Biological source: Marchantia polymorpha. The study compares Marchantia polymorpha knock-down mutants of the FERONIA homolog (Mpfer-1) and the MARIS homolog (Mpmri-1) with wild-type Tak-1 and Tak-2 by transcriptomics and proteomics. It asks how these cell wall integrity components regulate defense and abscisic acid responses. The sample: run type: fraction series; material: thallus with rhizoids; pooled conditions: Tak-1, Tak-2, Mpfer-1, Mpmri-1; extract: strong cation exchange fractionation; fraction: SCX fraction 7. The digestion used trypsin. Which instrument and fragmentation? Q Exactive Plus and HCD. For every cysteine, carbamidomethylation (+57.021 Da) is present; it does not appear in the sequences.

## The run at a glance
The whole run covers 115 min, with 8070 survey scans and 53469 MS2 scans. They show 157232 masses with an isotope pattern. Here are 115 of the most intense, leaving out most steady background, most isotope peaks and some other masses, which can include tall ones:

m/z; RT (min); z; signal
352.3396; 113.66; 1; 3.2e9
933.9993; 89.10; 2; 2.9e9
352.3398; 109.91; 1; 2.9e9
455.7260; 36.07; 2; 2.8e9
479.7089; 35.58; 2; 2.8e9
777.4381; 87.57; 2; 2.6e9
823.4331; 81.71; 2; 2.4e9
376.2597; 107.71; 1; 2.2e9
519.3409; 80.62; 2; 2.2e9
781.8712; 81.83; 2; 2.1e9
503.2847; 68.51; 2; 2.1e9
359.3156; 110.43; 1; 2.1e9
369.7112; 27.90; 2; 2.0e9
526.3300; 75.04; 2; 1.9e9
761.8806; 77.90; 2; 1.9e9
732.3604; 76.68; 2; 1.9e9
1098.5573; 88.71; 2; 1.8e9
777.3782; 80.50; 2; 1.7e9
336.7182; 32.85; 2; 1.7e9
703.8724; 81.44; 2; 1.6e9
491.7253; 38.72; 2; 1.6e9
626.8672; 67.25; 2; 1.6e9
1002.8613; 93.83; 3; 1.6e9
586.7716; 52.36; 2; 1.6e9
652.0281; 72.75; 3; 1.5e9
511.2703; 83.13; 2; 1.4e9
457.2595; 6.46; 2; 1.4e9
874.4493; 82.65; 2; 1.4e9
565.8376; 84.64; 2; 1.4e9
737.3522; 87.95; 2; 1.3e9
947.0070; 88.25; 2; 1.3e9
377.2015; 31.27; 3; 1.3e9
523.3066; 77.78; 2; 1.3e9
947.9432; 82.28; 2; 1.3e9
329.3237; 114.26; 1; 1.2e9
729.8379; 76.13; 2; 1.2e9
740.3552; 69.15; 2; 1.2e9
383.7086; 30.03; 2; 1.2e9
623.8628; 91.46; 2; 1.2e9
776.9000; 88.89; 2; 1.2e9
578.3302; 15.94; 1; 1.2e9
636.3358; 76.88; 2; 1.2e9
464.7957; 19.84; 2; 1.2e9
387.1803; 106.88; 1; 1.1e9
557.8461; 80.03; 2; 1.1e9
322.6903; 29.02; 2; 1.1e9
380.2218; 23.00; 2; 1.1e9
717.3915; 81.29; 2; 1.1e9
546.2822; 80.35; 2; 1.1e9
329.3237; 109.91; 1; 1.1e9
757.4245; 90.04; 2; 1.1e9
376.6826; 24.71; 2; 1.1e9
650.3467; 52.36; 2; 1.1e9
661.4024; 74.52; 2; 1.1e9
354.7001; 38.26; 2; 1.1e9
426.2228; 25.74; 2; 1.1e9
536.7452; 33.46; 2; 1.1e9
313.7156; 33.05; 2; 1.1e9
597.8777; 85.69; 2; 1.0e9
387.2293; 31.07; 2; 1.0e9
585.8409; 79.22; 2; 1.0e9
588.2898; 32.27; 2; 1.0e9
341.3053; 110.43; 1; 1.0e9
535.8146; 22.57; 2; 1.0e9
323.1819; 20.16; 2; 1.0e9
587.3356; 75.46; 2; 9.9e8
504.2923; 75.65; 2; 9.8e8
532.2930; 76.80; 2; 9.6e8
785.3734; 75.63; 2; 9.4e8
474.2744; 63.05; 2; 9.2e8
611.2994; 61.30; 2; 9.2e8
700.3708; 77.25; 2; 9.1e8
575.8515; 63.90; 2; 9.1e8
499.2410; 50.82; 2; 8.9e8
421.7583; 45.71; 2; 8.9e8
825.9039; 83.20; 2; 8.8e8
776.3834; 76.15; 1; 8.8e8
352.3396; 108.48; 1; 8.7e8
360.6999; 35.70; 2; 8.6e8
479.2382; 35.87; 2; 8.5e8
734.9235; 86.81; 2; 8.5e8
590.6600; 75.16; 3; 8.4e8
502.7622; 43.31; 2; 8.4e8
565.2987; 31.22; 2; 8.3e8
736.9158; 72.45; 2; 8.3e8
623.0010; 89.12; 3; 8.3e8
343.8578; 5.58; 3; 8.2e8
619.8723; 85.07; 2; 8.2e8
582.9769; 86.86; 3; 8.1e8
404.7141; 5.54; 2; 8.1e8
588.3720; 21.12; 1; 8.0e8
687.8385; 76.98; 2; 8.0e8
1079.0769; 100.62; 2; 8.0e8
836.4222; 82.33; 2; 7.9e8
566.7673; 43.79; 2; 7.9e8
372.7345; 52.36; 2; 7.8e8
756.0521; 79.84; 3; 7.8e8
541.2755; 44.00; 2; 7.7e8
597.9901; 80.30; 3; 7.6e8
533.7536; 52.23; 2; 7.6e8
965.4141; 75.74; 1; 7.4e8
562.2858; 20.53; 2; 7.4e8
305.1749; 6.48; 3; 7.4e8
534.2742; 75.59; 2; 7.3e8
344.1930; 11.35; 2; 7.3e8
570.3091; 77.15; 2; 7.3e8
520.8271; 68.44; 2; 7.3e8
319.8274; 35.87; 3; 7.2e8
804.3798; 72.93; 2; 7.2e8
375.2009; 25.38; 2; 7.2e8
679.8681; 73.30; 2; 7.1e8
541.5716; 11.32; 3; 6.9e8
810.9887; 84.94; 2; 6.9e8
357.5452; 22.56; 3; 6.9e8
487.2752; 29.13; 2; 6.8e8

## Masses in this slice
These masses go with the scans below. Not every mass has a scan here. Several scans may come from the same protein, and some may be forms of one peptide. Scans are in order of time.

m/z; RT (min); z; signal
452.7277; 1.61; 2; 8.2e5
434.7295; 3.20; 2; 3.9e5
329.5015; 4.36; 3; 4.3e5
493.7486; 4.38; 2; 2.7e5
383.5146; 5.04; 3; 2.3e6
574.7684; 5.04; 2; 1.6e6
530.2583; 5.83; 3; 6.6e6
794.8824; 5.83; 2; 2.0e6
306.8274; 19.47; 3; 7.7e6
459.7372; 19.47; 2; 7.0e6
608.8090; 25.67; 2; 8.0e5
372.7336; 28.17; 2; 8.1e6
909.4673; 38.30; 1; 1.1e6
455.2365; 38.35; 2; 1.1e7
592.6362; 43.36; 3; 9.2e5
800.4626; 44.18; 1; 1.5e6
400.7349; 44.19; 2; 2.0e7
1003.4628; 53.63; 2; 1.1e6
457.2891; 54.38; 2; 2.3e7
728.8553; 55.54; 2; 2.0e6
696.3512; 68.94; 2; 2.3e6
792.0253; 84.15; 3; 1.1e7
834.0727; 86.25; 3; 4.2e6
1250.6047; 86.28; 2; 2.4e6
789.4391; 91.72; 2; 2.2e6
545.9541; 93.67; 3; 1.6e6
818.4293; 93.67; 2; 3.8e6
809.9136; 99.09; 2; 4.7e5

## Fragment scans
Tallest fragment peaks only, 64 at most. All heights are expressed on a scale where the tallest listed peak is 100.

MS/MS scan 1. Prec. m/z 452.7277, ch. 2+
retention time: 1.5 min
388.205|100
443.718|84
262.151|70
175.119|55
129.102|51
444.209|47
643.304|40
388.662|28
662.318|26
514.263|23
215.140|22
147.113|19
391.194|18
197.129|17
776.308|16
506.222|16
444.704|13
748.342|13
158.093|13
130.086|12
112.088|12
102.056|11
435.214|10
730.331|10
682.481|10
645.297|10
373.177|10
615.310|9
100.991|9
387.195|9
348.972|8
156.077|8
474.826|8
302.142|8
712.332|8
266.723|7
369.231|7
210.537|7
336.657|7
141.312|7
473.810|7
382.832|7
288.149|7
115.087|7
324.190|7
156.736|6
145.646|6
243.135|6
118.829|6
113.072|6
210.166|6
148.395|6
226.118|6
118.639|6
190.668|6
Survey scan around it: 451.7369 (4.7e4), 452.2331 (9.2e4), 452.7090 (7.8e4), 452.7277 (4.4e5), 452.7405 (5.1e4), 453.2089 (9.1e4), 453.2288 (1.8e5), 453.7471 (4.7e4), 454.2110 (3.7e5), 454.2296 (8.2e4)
Peptide call: ELRDESR - 99%
Matched peaks:
102.056: a1
112.088: imm(R-NH3)
158.093: y1-NH3
175.119: y1
215.140: a2
243.135: b2
262.151: y2
388.205: y6^2
391.194: y3
443.718: prec-H2O^2
444.209: prec-NH3^2
506.222: y4
514.263: b4
615.310: a5
643.304: b5
645.297: y5-NH3
662.318: y5
712.332: b6-H2O
730.331: b6

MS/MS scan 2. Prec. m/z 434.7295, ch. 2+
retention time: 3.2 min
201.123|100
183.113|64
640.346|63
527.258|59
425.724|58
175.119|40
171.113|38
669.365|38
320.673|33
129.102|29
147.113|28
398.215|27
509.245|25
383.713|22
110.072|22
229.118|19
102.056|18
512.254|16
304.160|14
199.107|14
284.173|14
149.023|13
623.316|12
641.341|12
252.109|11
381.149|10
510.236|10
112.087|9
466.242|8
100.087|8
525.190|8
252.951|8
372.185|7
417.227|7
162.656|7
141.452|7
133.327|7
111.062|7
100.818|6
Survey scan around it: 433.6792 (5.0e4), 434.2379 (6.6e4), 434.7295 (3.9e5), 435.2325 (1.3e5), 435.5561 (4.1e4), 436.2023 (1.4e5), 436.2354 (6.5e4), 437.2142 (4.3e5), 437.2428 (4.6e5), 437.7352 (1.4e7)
Peptide call: EVIENHK - 99%
Matched peaks:
102.056: a1
110.072: imm(H)
129.102: y1-H2O
147.113: y1
201.123: a2
229.118: b2
252.109: int. NH
284.173: y2
320.673: y5^2
381.149: int. ENH
398.215: y3
425.724: prec-H2O^2
509.245: y4-H2O
510.236: y4-NH3
527.258: y4
623.316: y5-NH3
640.346: y5

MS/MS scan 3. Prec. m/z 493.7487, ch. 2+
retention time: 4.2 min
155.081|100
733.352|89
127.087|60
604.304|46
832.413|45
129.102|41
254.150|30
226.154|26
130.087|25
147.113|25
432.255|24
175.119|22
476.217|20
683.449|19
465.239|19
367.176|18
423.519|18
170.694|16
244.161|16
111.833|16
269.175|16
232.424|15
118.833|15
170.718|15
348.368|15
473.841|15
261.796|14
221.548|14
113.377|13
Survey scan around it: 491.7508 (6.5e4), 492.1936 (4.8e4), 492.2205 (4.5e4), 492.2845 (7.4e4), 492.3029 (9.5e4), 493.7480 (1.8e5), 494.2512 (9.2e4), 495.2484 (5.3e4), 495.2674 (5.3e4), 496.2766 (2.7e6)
Peptide call: GPVEGDKER - 99%
Matched peaks:
127.087: a2
155.081: b2
175.119: y1
226.154: a3
254.150: b3
367.176: y6^2
432.255: y3
465.239: y8^2
604.304: y5
733.352: y6
832.413: y7

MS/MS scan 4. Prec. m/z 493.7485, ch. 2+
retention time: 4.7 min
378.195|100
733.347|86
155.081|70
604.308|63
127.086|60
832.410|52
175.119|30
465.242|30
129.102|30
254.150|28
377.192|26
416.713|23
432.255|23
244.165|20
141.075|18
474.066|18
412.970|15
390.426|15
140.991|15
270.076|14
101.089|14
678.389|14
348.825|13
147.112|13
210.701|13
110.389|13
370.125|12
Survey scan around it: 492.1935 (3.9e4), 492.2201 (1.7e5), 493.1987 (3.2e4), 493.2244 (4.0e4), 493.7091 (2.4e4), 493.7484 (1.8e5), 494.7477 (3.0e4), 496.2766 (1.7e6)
Same precursor as scan 3. Shared peaks include that scan's b2, b3, y1, y3, y5, y6, y7 and y8^2.
Peptide call: GPVEGDKER - 99%
Matched peaks:
127.086: a2
155.081: b2
175.119: y1
254.150: b3
416.713: y7^2
432.255: y3
465.242: y8^2
604.308: y5
733.347: y6
832.410: y7

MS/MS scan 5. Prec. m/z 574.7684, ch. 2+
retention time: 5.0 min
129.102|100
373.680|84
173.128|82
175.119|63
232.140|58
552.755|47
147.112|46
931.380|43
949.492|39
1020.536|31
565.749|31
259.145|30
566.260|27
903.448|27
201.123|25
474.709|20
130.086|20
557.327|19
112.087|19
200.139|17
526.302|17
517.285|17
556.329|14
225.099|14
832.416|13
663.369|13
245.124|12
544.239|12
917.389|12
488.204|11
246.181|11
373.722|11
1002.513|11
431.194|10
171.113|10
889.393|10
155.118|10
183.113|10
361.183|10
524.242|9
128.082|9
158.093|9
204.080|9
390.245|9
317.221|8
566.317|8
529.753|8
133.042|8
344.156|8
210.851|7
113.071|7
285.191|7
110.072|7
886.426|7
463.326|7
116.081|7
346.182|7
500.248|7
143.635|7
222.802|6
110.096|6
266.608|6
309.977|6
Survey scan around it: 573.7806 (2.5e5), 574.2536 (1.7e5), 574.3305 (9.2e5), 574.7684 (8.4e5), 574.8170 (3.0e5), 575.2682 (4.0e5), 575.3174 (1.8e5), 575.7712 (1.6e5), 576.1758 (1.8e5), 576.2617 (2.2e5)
Peptide call: TVSDNDREGR - 99%
Matched peaks:
112.087: imm(R-NH3)
158.093: y1-NH3
173.128: a2
175.119: y1
183.113: b2-H2O
201.123: b2
232.140: y2
344.156: y3-NH3
361.183: y3
373.680: y6^2
431.194: y7^2
474.709: y8^2
517.285: y4
524.242: y9^2
566.260: prec-NH3^2
917.389: b8
931.380: y8-NH3

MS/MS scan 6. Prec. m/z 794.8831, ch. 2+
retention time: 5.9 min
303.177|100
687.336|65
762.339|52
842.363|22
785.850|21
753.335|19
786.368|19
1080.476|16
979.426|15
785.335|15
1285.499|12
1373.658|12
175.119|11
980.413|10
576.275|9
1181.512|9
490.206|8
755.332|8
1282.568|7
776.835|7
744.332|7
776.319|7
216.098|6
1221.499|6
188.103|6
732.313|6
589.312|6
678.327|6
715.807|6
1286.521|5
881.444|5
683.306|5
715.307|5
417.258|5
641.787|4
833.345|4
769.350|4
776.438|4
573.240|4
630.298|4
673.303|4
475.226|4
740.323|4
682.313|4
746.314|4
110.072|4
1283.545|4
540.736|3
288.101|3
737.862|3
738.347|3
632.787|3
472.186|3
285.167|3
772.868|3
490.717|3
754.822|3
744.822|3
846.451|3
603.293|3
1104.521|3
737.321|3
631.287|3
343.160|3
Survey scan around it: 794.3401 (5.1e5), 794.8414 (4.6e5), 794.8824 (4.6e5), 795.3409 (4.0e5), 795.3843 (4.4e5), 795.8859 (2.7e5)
Peptide call: NTPATEEEKGDKNR - 85%; another sequence or form - 15%
Matched peaks:
175.119: y1
188.103: a2
216.098: b2
417.258: y3
589.312: y5
603.293: y10^2
630.298: y11-NH3^2
641.787: b12-H2O^2
678.327: y12-H2O^2
687.336: y12^2
737.862: y13^2
786.368: prec-NH3^2
846.451: y7
1104.521: y9
1282.568: b12-H2O
1373.658: y12

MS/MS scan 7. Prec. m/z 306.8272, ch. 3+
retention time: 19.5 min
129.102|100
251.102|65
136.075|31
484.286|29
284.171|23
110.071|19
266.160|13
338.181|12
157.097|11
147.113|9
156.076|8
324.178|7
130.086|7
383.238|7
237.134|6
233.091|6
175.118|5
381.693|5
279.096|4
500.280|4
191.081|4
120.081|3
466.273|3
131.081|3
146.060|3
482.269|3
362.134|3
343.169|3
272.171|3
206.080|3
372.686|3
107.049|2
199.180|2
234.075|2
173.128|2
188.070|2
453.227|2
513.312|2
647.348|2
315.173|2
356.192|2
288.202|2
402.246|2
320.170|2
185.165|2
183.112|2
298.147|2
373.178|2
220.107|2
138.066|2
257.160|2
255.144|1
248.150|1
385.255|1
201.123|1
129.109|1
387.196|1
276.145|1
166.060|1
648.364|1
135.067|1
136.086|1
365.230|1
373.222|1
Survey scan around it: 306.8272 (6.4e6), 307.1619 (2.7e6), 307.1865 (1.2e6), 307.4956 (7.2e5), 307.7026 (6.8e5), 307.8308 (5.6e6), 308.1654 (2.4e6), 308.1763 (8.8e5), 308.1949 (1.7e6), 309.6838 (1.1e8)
Peptide call: GVDYTVHK - 99%
Matched peaks:
110.071: imm(H)
129.102: a2
130.086: y1-NH3
136.075: imm(Y)
147.113: y1
157.097: b2
173.128: int. TV-CO
183.112: int. TV-H2O
201.123: int. TV
237.134: int. VH
251.102: int. DY-CO
266.160: y2-H2O
279.096: int. DY
284.171: y2
315.173: y5-H2O^2
320.170: int. TVH-H2O
324.178: y5^2
338.181: int. TVH
365.230: y3-H2O
372.686: y6-H2O^2
373.178: y6-NH3^2
381.693: y6^2
383.238: y3
466.273: y4-H2O
484.286: y4
647.348: y5

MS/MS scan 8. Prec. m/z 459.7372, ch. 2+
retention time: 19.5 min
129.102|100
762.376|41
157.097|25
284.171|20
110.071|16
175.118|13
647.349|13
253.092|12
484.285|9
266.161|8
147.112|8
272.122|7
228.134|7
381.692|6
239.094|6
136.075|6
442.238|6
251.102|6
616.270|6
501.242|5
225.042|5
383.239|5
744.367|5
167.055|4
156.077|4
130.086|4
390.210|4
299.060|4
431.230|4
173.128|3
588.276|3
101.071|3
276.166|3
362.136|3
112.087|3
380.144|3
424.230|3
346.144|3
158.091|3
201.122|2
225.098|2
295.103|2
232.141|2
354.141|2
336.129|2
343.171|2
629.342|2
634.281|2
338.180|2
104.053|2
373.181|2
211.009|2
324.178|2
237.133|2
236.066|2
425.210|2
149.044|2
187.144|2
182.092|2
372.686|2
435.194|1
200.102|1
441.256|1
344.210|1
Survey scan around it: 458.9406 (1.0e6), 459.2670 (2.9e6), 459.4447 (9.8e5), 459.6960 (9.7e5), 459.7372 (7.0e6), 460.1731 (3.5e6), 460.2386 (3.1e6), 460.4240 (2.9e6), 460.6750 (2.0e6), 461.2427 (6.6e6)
The same neutral mass as scan 7, in a different charge state and at about the same time. The peaks in common include scan 7's b2, y1, y2, y3, y4, y5, y5^2 and y6^2.
Peptide call: GVDYTVHK - 99%
Matched peaks:
110.071: imm(H)
129.102: a2
130.086: y1-NH3
136.075: imm(Y)
147.112: y1
157.097: b2
173.128: int. TV-CO
201.122: int. TV
237.133: int. VH
266.161: y2-H2O
272.122: b3
284.171: y2
324.178: y5^2
338.180: int. TVH
362.136: int. DYT-H2O
372.686: y6-H2O^2
373.181: y6-NH3^2
380.144: int. DYT
381.692: y6^2
383.239: y3
431.230: y7^2
484.285: y4
501.242: int. YTVH
629.342: y5-H2O
647.349: y5
744.367: y6-H2O
762.376: y6

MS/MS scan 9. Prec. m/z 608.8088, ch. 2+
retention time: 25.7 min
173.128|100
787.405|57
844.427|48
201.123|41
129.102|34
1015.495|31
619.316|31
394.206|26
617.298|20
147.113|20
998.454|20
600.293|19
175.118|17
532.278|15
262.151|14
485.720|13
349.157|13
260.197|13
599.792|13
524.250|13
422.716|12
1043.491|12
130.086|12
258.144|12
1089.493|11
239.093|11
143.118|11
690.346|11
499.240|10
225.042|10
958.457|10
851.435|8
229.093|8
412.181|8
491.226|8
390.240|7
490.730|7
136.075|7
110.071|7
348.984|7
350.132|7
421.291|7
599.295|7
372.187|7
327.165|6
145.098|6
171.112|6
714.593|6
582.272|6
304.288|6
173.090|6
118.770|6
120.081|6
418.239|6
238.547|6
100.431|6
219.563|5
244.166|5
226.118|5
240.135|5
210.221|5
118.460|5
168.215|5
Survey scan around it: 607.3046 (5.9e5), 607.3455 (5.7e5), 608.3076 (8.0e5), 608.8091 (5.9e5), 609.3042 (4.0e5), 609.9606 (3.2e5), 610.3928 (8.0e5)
Peptide call: SLGNGPASNGVSR isolated at M+1 - 99%
Matched peaks:
143.118: int. LG-CO
171.112: int. LG
173.128: a2
175.118: y1
201.123: b2
226.118: int. GPA
229.093: int. GNG
240.135: b3-H2O
258.144: b3
262.151: y2
372.187: b4
394.206: y8^2
412.181: b5-NH3
418.239: y4
422.716: y9^2
499.240: y11-H2O^2
532.278: y5
599.295: prec-H2O^2
599.792: prec-NH3^2
600.293: prec-NH3^2 isotope
619.316: y6
690.346: y7
787.405: y8
844.427: y9
958.457: y10
998.454: y11-NH3
1015.495: y11

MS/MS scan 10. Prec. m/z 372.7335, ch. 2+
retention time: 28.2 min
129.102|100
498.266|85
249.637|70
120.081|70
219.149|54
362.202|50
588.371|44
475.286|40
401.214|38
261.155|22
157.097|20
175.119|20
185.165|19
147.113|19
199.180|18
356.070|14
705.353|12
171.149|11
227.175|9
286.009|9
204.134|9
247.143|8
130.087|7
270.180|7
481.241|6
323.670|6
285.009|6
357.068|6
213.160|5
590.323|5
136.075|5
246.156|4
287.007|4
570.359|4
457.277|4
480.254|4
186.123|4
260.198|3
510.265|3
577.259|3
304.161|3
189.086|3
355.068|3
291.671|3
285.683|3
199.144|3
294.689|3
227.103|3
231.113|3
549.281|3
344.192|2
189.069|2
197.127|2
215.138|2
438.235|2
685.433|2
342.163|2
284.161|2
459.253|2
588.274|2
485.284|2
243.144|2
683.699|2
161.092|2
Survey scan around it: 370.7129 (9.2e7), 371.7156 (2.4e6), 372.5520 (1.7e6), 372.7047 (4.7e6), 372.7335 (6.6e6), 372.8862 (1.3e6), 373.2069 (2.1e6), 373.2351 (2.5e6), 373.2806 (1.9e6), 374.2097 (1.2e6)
Peptide call: GVILTGGK - 99%
Matched peaks:
129.102: a2
130.087: y1-NH3
147.113: y1
157.097: b2
186.123: y2-H2O
204.134: y2
243.144: y3-H2O
261.155: y3
270.180: b3
285.683: y6-H2O^2
294.689: y6^2
344.192: y4-H2O
362.202: y4
457.277: y5-H2O
475.286: y5
570.359: y6-H2O
588.371: y6

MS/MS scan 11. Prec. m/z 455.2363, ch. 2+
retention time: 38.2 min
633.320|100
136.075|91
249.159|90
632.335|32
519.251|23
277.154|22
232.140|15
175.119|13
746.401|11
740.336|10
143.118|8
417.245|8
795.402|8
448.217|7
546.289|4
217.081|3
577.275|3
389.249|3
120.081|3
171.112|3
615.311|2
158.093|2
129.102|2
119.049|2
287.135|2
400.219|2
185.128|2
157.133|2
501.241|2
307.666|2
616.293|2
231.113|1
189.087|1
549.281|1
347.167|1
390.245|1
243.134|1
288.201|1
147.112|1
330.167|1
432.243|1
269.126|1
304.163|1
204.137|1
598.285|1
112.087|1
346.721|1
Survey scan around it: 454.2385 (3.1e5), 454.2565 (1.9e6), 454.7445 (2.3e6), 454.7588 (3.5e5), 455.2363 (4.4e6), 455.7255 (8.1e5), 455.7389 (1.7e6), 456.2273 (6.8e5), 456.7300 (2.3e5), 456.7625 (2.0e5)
Peptide call: YISELER - 99%
Matched peaks:
112.087: imm(R-NH3)
136.075: imm(Y)
158.093: y1-NH3
175.119: y1
189.087: int. SE-CO
217.081: int. SE
243.134: int. EL
249.159: a2
277.154: b2
287.135: y2-NH3
304.163: y2
330.167: int. ISE
400.219: y3-NH3
417.245: y3
546.289: y4
615.311: y5-H2O
616.293: y5-NH3
633.320: y5
746.401: y6

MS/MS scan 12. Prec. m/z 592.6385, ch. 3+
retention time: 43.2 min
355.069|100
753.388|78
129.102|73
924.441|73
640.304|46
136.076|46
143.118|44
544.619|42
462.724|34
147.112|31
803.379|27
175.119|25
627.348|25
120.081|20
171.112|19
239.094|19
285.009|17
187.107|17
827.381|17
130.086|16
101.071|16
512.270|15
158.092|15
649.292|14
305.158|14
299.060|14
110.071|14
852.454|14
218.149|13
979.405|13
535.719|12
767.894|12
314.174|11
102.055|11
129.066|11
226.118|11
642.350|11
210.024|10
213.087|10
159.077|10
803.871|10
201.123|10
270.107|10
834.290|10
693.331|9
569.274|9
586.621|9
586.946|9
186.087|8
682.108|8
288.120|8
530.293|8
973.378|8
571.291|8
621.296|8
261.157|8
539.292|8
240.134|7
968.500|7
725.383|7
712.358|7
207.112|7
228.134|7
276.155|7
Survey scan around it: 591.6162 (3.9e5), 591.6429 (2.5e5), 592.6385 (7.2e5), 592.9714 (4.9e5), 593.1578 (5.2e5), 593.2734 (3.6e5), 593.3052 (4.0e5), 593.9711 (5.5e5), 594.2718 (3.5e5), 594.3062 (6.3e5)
Peptide call: KGGNPDAIVPDGEHLEK - 95%
Matched peaks:
102.055: imm(E)
110.071: imm(H)
129.102: y1-H2O
130.086: y1-NH3
147.112: y1
226.118: b3-NH3
270.107: int. PDG
276.155: y2
462.724: y8^2
640.304: b7
649.292: int. PDGEHL
712.358: y6
753.388: b8
827.381: y7
852.454: b9
924.441: y8

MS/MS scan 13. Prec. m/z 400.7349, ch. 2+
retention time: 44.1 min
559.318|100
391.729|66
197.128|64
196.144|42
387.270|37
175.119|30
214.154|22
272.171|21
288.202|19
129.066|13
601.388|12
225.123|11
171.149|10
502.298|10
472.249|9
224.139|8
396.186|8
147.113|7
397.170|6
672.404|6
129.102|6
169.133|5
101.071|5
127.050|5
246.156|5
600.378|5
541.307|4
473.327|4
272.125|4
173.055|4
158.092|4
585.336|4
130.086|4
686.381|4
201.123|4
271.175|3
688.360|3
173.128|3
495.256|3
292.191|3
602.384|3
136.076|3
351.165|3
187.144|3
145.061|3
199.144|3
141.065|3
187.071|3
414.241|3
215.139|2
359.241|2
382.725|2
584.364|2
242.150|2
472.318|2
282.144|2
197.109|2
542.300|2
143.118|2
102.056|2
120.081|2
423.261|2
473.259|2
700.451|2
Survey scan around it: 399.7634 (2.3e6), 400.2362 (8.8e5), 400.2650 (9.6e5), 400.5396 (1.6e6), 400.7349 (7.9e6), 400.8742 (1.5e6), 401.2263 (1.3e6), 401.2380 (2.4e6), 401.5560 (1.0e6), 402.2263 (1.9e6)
Peptide call: QIGDVLR - 95%
Matched peaks:
101.071: a1
145.061: int. GD-CO
158.092: y1-NH3
173.055: int. GD
175.119: y1
214.154: a2
224.139: b2-H2O
225.123: b2-NH3
242.150: b2
271.175: a3
272.125: int. GDV
282.144: b3-NH3
288.202: y2
387.270: y3
391.729: prec-H2O^2
396.186: b4-H2O
397.170: b4-NH3
495.256: b5-H2O
502.298: y4
541.307: y5-H2O
559.318: y5
672.404: y6

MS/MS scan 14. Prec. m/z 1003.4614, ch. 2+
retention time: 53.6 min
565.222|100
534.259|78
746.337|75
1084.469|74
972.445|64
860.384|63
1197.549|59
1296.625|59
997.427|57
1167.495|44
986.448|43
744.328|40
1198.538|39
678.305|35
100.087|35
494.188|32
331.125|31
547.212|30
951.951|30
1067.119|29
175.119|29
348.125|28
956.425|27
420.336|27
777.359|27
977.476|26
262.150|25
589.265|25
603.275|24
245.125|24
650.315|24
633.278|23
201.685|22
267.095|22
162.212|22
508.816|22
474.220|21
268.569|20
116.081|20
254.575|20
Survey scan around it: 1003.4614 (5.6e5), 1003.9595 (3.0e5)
Peptide call: none found

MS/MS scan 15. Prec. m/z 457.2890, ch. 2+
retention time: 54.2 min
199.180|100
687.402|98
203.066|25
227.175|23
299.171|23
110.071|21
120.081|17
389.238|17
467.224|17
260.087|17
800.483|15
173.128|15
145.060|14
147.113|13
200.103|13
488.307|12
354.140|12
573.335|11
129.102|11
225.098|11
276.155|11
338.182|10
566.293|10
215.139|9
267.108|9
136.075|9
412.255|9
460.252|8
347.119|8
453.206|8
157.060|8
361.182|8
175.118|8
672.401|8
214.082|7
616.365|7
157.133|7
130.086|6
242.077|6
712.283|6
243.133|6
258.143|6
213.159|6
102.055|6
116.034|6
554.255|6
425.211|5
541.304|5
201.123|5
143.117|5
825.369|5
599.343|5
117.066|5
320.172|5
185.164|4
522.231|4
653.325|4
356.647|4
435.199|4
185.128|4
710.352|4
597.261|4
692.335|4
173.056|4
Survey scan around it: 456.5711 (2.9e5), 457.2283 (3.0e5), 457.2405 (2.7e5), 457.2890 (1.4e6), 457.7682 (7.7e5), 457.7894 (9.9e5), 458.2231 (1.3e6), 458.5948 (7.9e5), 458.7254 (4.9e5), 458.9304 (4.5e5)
Peptide call: LIAQVLEK - 99%
Matched peaks:
102.055: imm(E)
129.102: y1-H2O
130.086: y1-NH3
147.113: y1
157.133: int. IA-CO
185.128: int. IA
185.164: int. VL-CO
199.180: a2
200.103: int. AQ
213.159: int. VL
215.139: int. LE-CO
227.175: b2
243.133: int. LE
258.143: y2-H2O
276.155: y2
299.171: int. AQV
389.238: y3
412.255: int. IAQV
488.307: y4
599.343: y5-NH3
616.365: y5
687.402: y6
800.483: y7

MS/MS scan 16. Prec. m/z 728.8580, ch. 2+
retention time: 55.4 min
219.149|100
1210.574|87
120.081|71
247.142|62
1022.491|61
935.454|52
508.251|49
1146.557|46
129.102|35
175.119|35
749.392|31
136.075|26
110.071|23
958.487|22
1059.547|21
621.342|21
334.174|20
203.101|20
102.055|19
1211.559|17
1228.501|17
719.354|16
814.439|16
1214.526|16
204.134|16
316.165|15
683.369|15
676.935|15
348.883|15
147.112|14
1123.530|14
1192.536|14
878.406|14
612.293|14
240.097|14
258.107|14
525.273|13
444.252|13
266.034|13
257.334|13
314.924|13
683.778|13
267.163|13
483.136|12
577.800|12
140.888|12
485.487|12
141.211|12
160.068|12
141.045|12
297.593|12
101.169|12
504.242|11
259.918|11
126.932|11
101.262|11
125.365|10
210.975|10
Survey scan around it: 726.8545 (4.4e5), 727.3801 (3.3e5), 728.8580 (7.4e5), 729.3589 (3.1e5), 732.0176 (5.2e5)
Peptide call: VFSTSGEQLSM[Oxidation]VR - 99%
Matched peaks:
102.055: imm(E)
120.081: imm(F)
175.119: y1
219.149: a2
240.097: int. EQ-H2O
247.142: b2
258.107: int. EQ
316.165: b3-H2O
334.174: b3
444.252: y4-CH4SO
504.242: b5-H2O
508.251: y4
621.342: y5
749.392: y6
814.439: y7-CH4SO
935.454: y8
958.487: y9-CH4SO
1022.491: y9
1123.530: y10
1192.536: y11-H2O
1210.574: y11

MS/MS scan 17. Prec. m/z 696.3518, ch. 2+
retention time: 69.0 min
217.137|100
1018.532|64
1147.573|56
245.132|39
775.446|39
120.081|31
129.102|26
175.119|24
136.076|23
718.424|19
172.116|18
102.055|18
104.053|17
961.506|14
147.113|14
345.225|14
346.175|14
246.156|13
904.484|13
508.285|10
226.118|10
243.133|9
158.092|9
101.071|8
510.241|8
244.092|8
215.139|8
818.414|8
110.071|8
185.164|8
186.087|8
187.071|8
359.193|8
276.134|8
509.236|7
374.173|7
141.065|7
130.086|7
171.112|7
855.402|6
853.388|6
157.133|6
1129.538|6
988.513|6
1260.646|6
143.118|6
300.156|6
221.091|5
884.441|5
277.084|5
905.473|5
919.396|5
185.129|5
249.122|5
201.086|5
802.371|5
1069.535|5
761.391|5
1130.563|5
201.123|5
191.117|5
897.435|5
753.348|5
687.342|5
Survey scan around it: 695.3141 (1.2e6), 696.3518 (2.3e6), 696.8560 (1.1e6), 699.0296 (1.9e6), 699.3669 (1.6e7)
Peptide call: MLEGGEGPLYVAR - 99%
Matched peaks:
102.055: imm(E)
104.053: imm(M)
136.076: imm(Y)
143.118: int. VA-CO
158.092: y1-NH3
171.112: int. VA
175.119: y1
187.071: int. EG
215.139: int. LE-CO
217.137: a2
243.133: int. LE
244.092: int. EGG
245.132: b2
246.156: y2
300.156: int. LEG
345.225: y3
346.175: a3
374.173: b3
508.285: y4
687.342: prec-H2O^2
718.424: y6
775.446: y7
904.484: y8
961.506: y9
1018.532: y10
1130.563: y11-NH3
1147.573: y11
1260.646: y12

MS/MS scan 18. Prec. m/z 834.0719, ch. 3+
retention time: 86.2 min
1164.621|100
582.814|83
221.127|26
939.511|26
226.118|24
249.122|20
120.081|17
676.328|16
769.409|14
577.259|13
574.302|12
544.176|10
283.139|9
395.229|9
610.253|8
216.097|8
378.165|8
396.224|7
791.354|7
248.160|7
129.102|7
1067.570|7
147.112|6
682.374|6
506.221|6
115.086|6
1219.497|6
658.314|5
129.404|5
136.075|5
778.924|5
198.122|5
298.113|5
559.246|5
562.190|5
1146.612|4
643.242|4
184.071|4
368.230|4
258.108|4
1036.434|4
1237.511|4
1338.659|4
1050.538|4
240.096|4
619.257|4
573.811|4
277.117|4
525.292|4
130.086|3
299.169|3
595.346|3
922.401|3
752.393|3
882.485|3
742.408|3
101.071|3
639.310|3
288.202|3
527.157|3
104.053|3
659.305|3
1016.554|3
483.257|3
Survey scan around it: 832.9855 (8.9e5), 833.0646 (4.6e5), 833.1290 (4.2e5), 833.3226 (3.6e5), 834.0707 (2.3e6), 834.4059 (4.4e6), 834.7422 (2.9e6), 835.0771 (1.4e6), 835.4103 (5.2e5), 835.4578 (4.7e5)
Peptide call: TFEQAVDMNNSVPQGLSSSIFTK - 99%
Matched peaks:
101.071: imm(Q)
104.053: imm(M)
120.081: imm(F)
129.102: y1-H2O
130.086: y1-NH3
147.112: y1
198.122: int. PQ-CO
221.127: a2
226.118: int. PQ
240.096: int. EQ-H2O
248.160: y2
249.122: b2
258.108: int. EQ
277.117: int. FE
283.139: int. PQG
299.169: int. QAV
378.165: b3
395.229: y3
396.224: int. PQGL
483.257: int. PQGLS
506.221: b4
559.246: b5-H2O
573.811: y11-H2O^2
574.302: y11-NH3^2
577.259: b5
582.814: y11^2
595.346: y5
658.314: b6-H2O
659.305: b6-NH3
676.328: b6
682.374: y6
769.409: y7
791.354: b7
882.485: y8
922.401: b8
939.511: y9
1036.434: b9
1050.538: y10-NH3
1067.570: y10
1146.612: y11-H2O
1164.621: y11
1219.497: b11-H2O
1237.511: b11

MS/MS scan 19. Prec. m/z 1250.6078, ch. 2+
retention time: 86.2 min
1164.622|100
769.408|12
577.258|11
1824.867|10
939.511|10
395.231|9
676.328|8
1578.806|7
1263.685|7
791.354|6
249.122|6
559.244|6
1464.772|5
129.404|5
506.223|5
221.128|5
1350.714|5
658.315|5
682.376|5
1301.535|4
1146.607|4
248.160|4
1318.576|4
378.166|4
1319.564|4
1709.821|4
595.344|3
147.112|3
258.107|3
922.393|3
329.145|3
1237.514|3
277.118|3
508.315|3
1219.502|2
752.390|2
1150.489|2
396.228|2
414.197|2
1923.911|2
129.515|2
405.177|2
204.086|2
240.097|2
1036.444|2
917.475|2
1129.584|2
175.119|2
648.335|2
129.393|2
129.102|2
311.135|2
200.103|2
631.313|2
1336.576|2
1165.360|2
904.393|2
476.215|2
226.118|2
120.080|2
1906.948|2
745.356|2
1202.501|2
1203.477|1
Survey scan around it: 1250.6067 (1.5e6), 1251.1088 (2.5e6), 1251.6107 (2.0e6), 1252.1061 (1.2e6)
Same neutral mass as scan 18, in a different charge state and at about the same time. Recurring here: that scan's y1, y2, y3, y5, y6, y7, y9 and y11.
Peptide call: TFEQAVDMNNSVPQGLSSSIFTK - 99%
Matched peaks:
120.080: imm(F)
129.102: y1-H2O
147.112: y1
200.103: int. QA
221.128: a2
226.118: int. PQ
240.097: int. EQ-H2O
248.160: y2
249.122: b2
258.107: int. EQ
277.118: int. FE
311.135: int. EQA-H2O
329.145: int. EQA
378.166: b3
395.231: y3
405.177: int. FEQ
414.197: int. QAVD
476.215: int. FEQA
506.223: b4
508.315: y4
559.244: b5-H2O
577.258: b5
595.344: y5
648.335: a6
658.315: b6-H2O
676.328: b6
682.376: y6
752.390: y7-NH3
769.408: y7
791.354: b7
904.393: b8-H2O
922.393: b8
939.511: y9
1036.444: b9
1146.607: y11-H2O
1150.489: b10
1164.622: y11
1219.502: b11-H2O
1237.514: b11
1263.685: y12
1318.576: b12-H2O
1319.564: b12-NH3
1336.576: b12
1350.714: y13
1464.772: y14
1578.806: y15
1824.867: y17

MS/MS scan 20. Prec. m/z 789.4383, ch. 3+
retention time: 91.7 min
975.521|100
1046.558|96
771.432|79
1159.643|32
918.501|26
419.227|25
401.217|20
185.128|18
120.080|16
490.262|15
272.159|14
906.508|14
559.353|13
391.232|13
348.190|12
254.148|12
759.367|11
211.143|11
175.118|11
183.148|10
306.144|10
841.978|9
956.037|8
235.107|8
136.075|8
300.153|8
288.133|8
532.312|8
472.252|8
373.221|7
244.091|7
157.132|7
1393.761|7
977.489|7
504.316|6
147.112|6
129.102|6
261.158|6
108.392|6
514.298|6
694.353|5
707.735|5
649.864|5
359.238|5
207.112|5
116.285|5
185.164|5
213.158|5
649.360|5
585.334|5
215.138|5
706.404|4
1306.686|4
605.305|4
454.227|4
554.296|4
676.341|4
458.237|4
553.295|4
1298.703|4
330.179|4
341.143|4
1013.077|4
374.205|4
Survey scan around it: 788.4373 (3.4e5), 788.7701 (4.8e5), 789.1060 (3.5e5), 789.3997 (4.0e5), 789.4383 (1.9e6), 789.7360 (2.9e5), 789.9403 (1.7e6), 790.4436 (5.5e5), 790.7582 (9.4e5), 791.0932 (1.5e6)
Peptide call: AGDPLVEGTLLGPLHTAAGVIAYK isolated at M+3 - 50%; another sequence or form - 50%
Matched peaks:
129.102: y1-H2O
136.075: imm(Y)
147.112: y1
244.091: b3
341.143: b4
454.227: b5
553.295: b6
554.296: b6 isotope
649.360: y13^2
649.864: y13^2 isotope

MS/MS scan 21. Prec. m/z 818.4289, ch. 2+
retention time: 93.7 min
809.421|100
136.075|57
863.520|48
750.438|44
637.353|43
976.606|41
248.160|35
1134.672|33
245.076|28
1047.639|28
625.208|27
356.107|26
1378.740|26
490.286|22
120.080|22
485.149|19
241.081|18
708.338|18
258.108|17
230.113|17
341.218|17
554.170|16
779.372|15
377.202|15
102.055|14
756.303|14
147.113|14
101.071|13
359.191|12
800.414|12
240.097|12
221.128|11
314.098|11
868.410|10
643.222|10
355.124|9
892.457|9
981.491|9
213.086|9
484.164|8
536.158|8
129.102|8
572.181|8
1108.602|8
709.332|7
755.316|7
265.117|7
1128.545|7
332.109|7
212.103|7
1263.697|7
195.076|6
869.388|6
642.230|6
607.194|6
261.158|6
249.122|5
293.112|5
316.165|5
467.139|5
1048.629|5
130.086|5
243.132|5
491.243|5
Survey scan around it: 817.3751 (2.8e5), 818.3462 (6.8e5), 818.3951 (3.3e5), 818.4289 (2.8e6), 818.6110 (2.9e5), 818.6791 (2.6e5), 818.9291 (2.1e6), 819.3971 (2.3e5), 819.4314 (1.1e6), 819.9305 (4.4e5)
Peptide call: QEDESALLLFLETK - 99%
Matched peaks:
101.071: a1
102.055: imm(E)
120.080: imm(F)
129.102: y1-H2O
130.086: y1-NH3
147.113: y1
230.113: a2
240.097: b2-H2O
241.081: b2-NH3
243.132: int. LE
245.076: int. ED
248.160: y2
258.108: b2
261.158: int. LF
314.098: int. DES-H2O
332.109: int. DES
355.124: b3-H2O
356.107: b3-NH3
359.191: y3-H2O
377.202: y3
484.164: b4-H2O
485.149: b4-NH3
490.286: y4
572.181: b5-NH3
637.353: y5
642.230: b6-H2O
643.222: b6-NH3
750.438: y6
755.316: b7-H2O
756.303: b7-NH3
809.421: prec-H2O^2
863.520: y7
869.388: b8-NH3
976.606: y8
981.491: b9-H2O
1047.639: y9
1128.545: b10-H2O
1134.672: y10
1378.740: y12

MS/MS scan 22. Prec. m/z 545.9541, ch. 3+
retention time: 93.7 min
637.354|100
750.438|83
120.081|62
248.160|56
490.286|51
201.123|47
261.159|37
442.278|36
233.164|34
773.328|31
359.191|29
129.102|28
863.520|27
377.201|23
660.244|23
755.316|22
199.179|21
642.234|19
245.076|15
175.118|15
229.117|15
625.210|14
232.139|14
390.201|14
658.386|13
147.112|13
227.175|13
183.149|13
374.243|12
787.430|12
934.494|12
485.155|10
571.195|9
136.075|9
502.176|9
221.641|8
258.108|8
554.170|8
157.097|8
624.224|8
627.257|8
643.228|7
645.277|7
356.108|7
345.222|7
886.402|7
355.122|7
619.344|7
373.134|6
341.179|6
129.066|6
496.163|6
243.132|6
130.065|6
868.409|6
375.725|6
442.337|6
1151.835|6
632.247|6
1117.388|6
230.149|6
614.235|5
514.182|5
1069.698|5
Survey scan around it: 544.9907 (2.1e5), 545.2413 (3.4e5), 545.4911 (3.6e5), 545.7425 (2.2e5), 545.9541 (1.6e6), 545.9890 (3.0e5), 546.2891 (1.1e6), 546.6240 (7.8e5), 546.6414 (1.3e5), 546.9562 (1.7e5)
The same neutral mass as scan 21, at another charge and at about the same time. Shared peaks include that scan's b2, y1, y2, y3, y4, y5, y6 and y7.
Peptide call: QEDESALLLFLETK - 99%
Matched peaks:
120.081: imm(F)
129.102: y1-H2O
147.112: y1
199.179: int. LL-CO
227.175: int. LL
230.149: y2-H2O
233.164: int. LF-CO
243.132: int. LE
245.076: int. ED
248.160: y2
258.108: b2
261.159: int. LF
355.122: b3-H2O
356.108: b3-NH3
359.191: y3-H2O
373.134: b3
374.243: int. LLF
375.725: y6^2
377.201: y3
390.201: int. FLE
485.155: b4-NH3
490.286: y4
502.176: b4
571.195: b5-H2O
619.344: y5-H2O
632.247: a6
637.354: y5
642.234: b6-H2O
660.244: b6
750.438: y6
755.316: b7-H2O
773.328: b7
863.520: y7
868.409: b8-H2O
886.402: b8

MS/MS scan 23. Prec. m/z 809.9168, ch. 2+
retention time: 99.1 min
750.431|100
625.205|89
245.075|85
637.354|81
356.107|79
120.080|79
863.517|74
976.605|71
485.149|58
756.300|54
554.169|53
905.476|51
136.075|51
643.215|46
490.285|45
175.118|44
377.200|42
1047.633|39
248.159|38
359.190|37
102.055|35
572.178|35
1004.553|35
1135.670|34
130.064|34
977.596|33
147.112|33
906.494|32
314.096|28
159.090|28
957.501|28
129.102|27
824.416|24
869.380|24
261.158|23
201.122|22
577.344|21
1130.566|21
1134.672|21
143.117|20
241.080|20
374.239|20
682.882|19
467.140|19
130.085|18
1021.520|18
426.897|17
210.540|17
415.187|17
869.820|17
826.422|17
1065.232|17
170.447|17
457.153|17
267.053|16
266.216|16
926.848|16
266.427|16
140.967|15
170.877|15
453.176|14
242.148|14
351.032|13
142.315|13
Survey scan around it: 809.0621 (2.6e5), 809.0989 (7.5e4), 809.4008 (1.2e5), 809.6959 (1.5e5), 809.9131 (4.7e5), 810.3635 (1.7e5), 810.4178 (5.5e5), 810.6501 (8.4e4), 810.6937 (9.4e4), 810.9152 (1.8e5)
Against scan 22, the neutral mass is about 17.02 Da lighter. Shared peaks include that scan's y1, y2, y3, y4, y5, y6 and y7. Shifted by that mass: that scan's b2 to 241.080, b3 to 356.107, b4 to 485.149, b6 to 643.215, b7 to 756.300.
Peptide call: [Gln->pyro-Glu]-QEDESALLLFLETK - 99%
Matched peaks:
102.055: imm(E)
120.080: imm(F)
129.102: y1-H2O
130.085: y1-NH3
147.112: y1
241.080: b2
245.075: int. ED
248.159: y2
261.158: int. LF
356.107: b3
359.190: y3-H2O
374.239: int. LLF
377.200: y3
457.153: a4
467.140: b4-H2O
485.149: b4
490.285: y4
554.169: b5-H2O
572.178: b5
625.205: b6-H2O
637.354: y5
643.215: b6
750.431: y6
756.300: b7
863.517: y7
869.380: b8
976.605: y8
1047.633: y9
1134.672: y10

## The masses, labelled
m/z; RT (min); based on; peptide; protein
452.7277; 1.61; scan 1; ELRDESR; BZIP domain-containing protein (A0A176WBM1)
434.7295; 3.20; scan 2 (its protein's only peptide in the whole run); EVIENHK; Cytochrome P450 (A0AAF6B2A4) (rests on one peptide)
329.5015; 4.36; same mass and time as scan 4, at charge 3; GPVEGDKER; BZIP domain-containing protein (A0A176WBM1)
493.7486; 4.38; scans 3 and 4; GPVEGDKER; BZIP domain-containing protein (A0A176WBM1)
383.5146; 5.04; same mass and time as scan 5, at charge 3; TVSDNDREGR; BZIP domain-containing protein (A0A176WBM1)
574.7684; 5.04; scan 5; TVSDNDREGR; BZIP domain-containing protein (A0A176WBM1)
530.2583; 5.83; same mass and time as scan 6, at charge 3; NTPATEEEKGDKNR; BZIP domain-containing protein (A0A176WBM1)
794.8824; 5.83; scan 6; NTPATEEEKGDKNR; BZIP domain-containing protein (A0A176WBM1)
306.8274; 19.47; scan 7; GVDYTVHK; Pep3/Vps18/deep orange domain-containing protein (A0AAF6B8S4)
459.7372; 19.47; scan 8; GVDYTVHK; Pep3/Vps18/deep orange domain-containing protein (A0AAF6B8S4)
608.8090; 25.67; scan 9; SLGNGPASNGVSR isolated at M+1; Raptor N-terminal CASPase-like domain-containing protein (A0A176WKI0)
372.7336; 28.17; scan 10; GVILTGGK; aldehyde dehydrogenase (NAD(+)) (A0A176WSL2)
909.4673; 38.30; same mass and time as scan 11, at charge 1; YISELER; BZIP domain-containing protein (A0A176WBM1)
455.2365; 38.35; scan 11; YISELER; BZIP domain-containing protein (A0A176WBM1)
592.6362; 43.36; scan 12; KGGNPDAIVPDGEHLEK; AAA+ ATPase domain-containing protein (A0A176W6K1)
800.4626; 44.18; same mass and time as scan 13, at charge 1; QIGDVLR; aldehyde dehydrogenase (NAD(+)) (A0A176WSL2)
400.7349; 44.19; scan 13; QIGDVLR; aldehyde dehydrogenase (NAD(+)) (A0A176WSL2)
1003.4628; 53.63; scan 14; unassigned; -
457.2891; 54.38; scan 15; LIAQVLEK; aldehyde dehydrogenase (NAD(+)) (A0A176WSL2)
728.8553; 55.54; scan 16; VFSTSGEQLSM[Oxidation]VR; Raptor N-terminal CASPase-like domain-containing protein (A0A176WKI0)
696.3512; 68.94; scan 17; MLEGGEGPLYVAR; AAA+ ATPase domain-containing protein (A0A176W6K1)
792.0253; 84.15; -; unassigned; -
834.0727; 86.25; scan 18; TFEQAVDMNNSVPQGLSSSIFTK; aldehyde dehydrogenase (NAD(+)) (A0A176WSL2)
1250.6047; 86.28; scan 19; TFEQAVDMNNSVPQGLSSSIFTK; aldehyde dehydrogenase (NAD(+)) (A0A176WSL2)
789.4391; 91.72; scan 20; AGDPLVEGTLLGPLHTAAGVIAYK isolated at M+3 (uncertain); aldehyde dehydrogenase (NAD(+)) (A0A176WSL2), if the peptide is right
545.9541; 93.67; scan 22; QEDESALLLFLETK; Pep3/Vps18/deep orange domain-containing protein (A0AAF6B8S4)
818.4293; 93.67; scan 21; QEDESALLLFLETK; Pep3/Vps18/deep orange domain-containing protein (A0AAF6B8S4)
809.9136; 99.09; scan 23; [Gln->pyro-Glu]-QEDESALLLFLETK; Pep3/Vps18/deep orange domain-containing protein (A0AAF6B8S4)

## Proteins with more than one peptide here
- Scans 1, 3, 4, 5, 6 and 11: 5 peptides of BZIP domain-containing protein (AXG93_942s1220, A0A176WBM1). These scans cover residues 321-327, 442-450, 458-481 and 657-663 of its 817 residues.
- Scans 7, 8, 21, 22 and 23: 2 peptides of Pep3/Vps18/deep orange domain-containing protein (Mp_4g11360, A0AAF6B8S4). These scans cover residues 102-109 and 684-697 of its 1031 residues.
- Scans 9 and 16: 2 peptides of Raptor N-terminal CASPase-like domain-containing protein (AXG93_4689s1450, A0A176WKI0). These scans cover residues 844-856 and 1360-1372 of its 1416 residues.
- Scans 10, 13, 15, 18 and 19: 4 peptides of aldehyde dehydrogenase (NAD(+)) (AXG93_2782s1170, A0A176WSL2). These scans cover residues 88-94, 205-212, 365-372 and 411-433 of its 511 residues. Scan 20 may belong here too.
- Scans 12 and 17: 2 peptides of AAA+ ATPase domain-containing protein (AXG93_2446s1020, A0A176W6K1). These scans cover residues 732-748 and 805-817 of its 944 residues.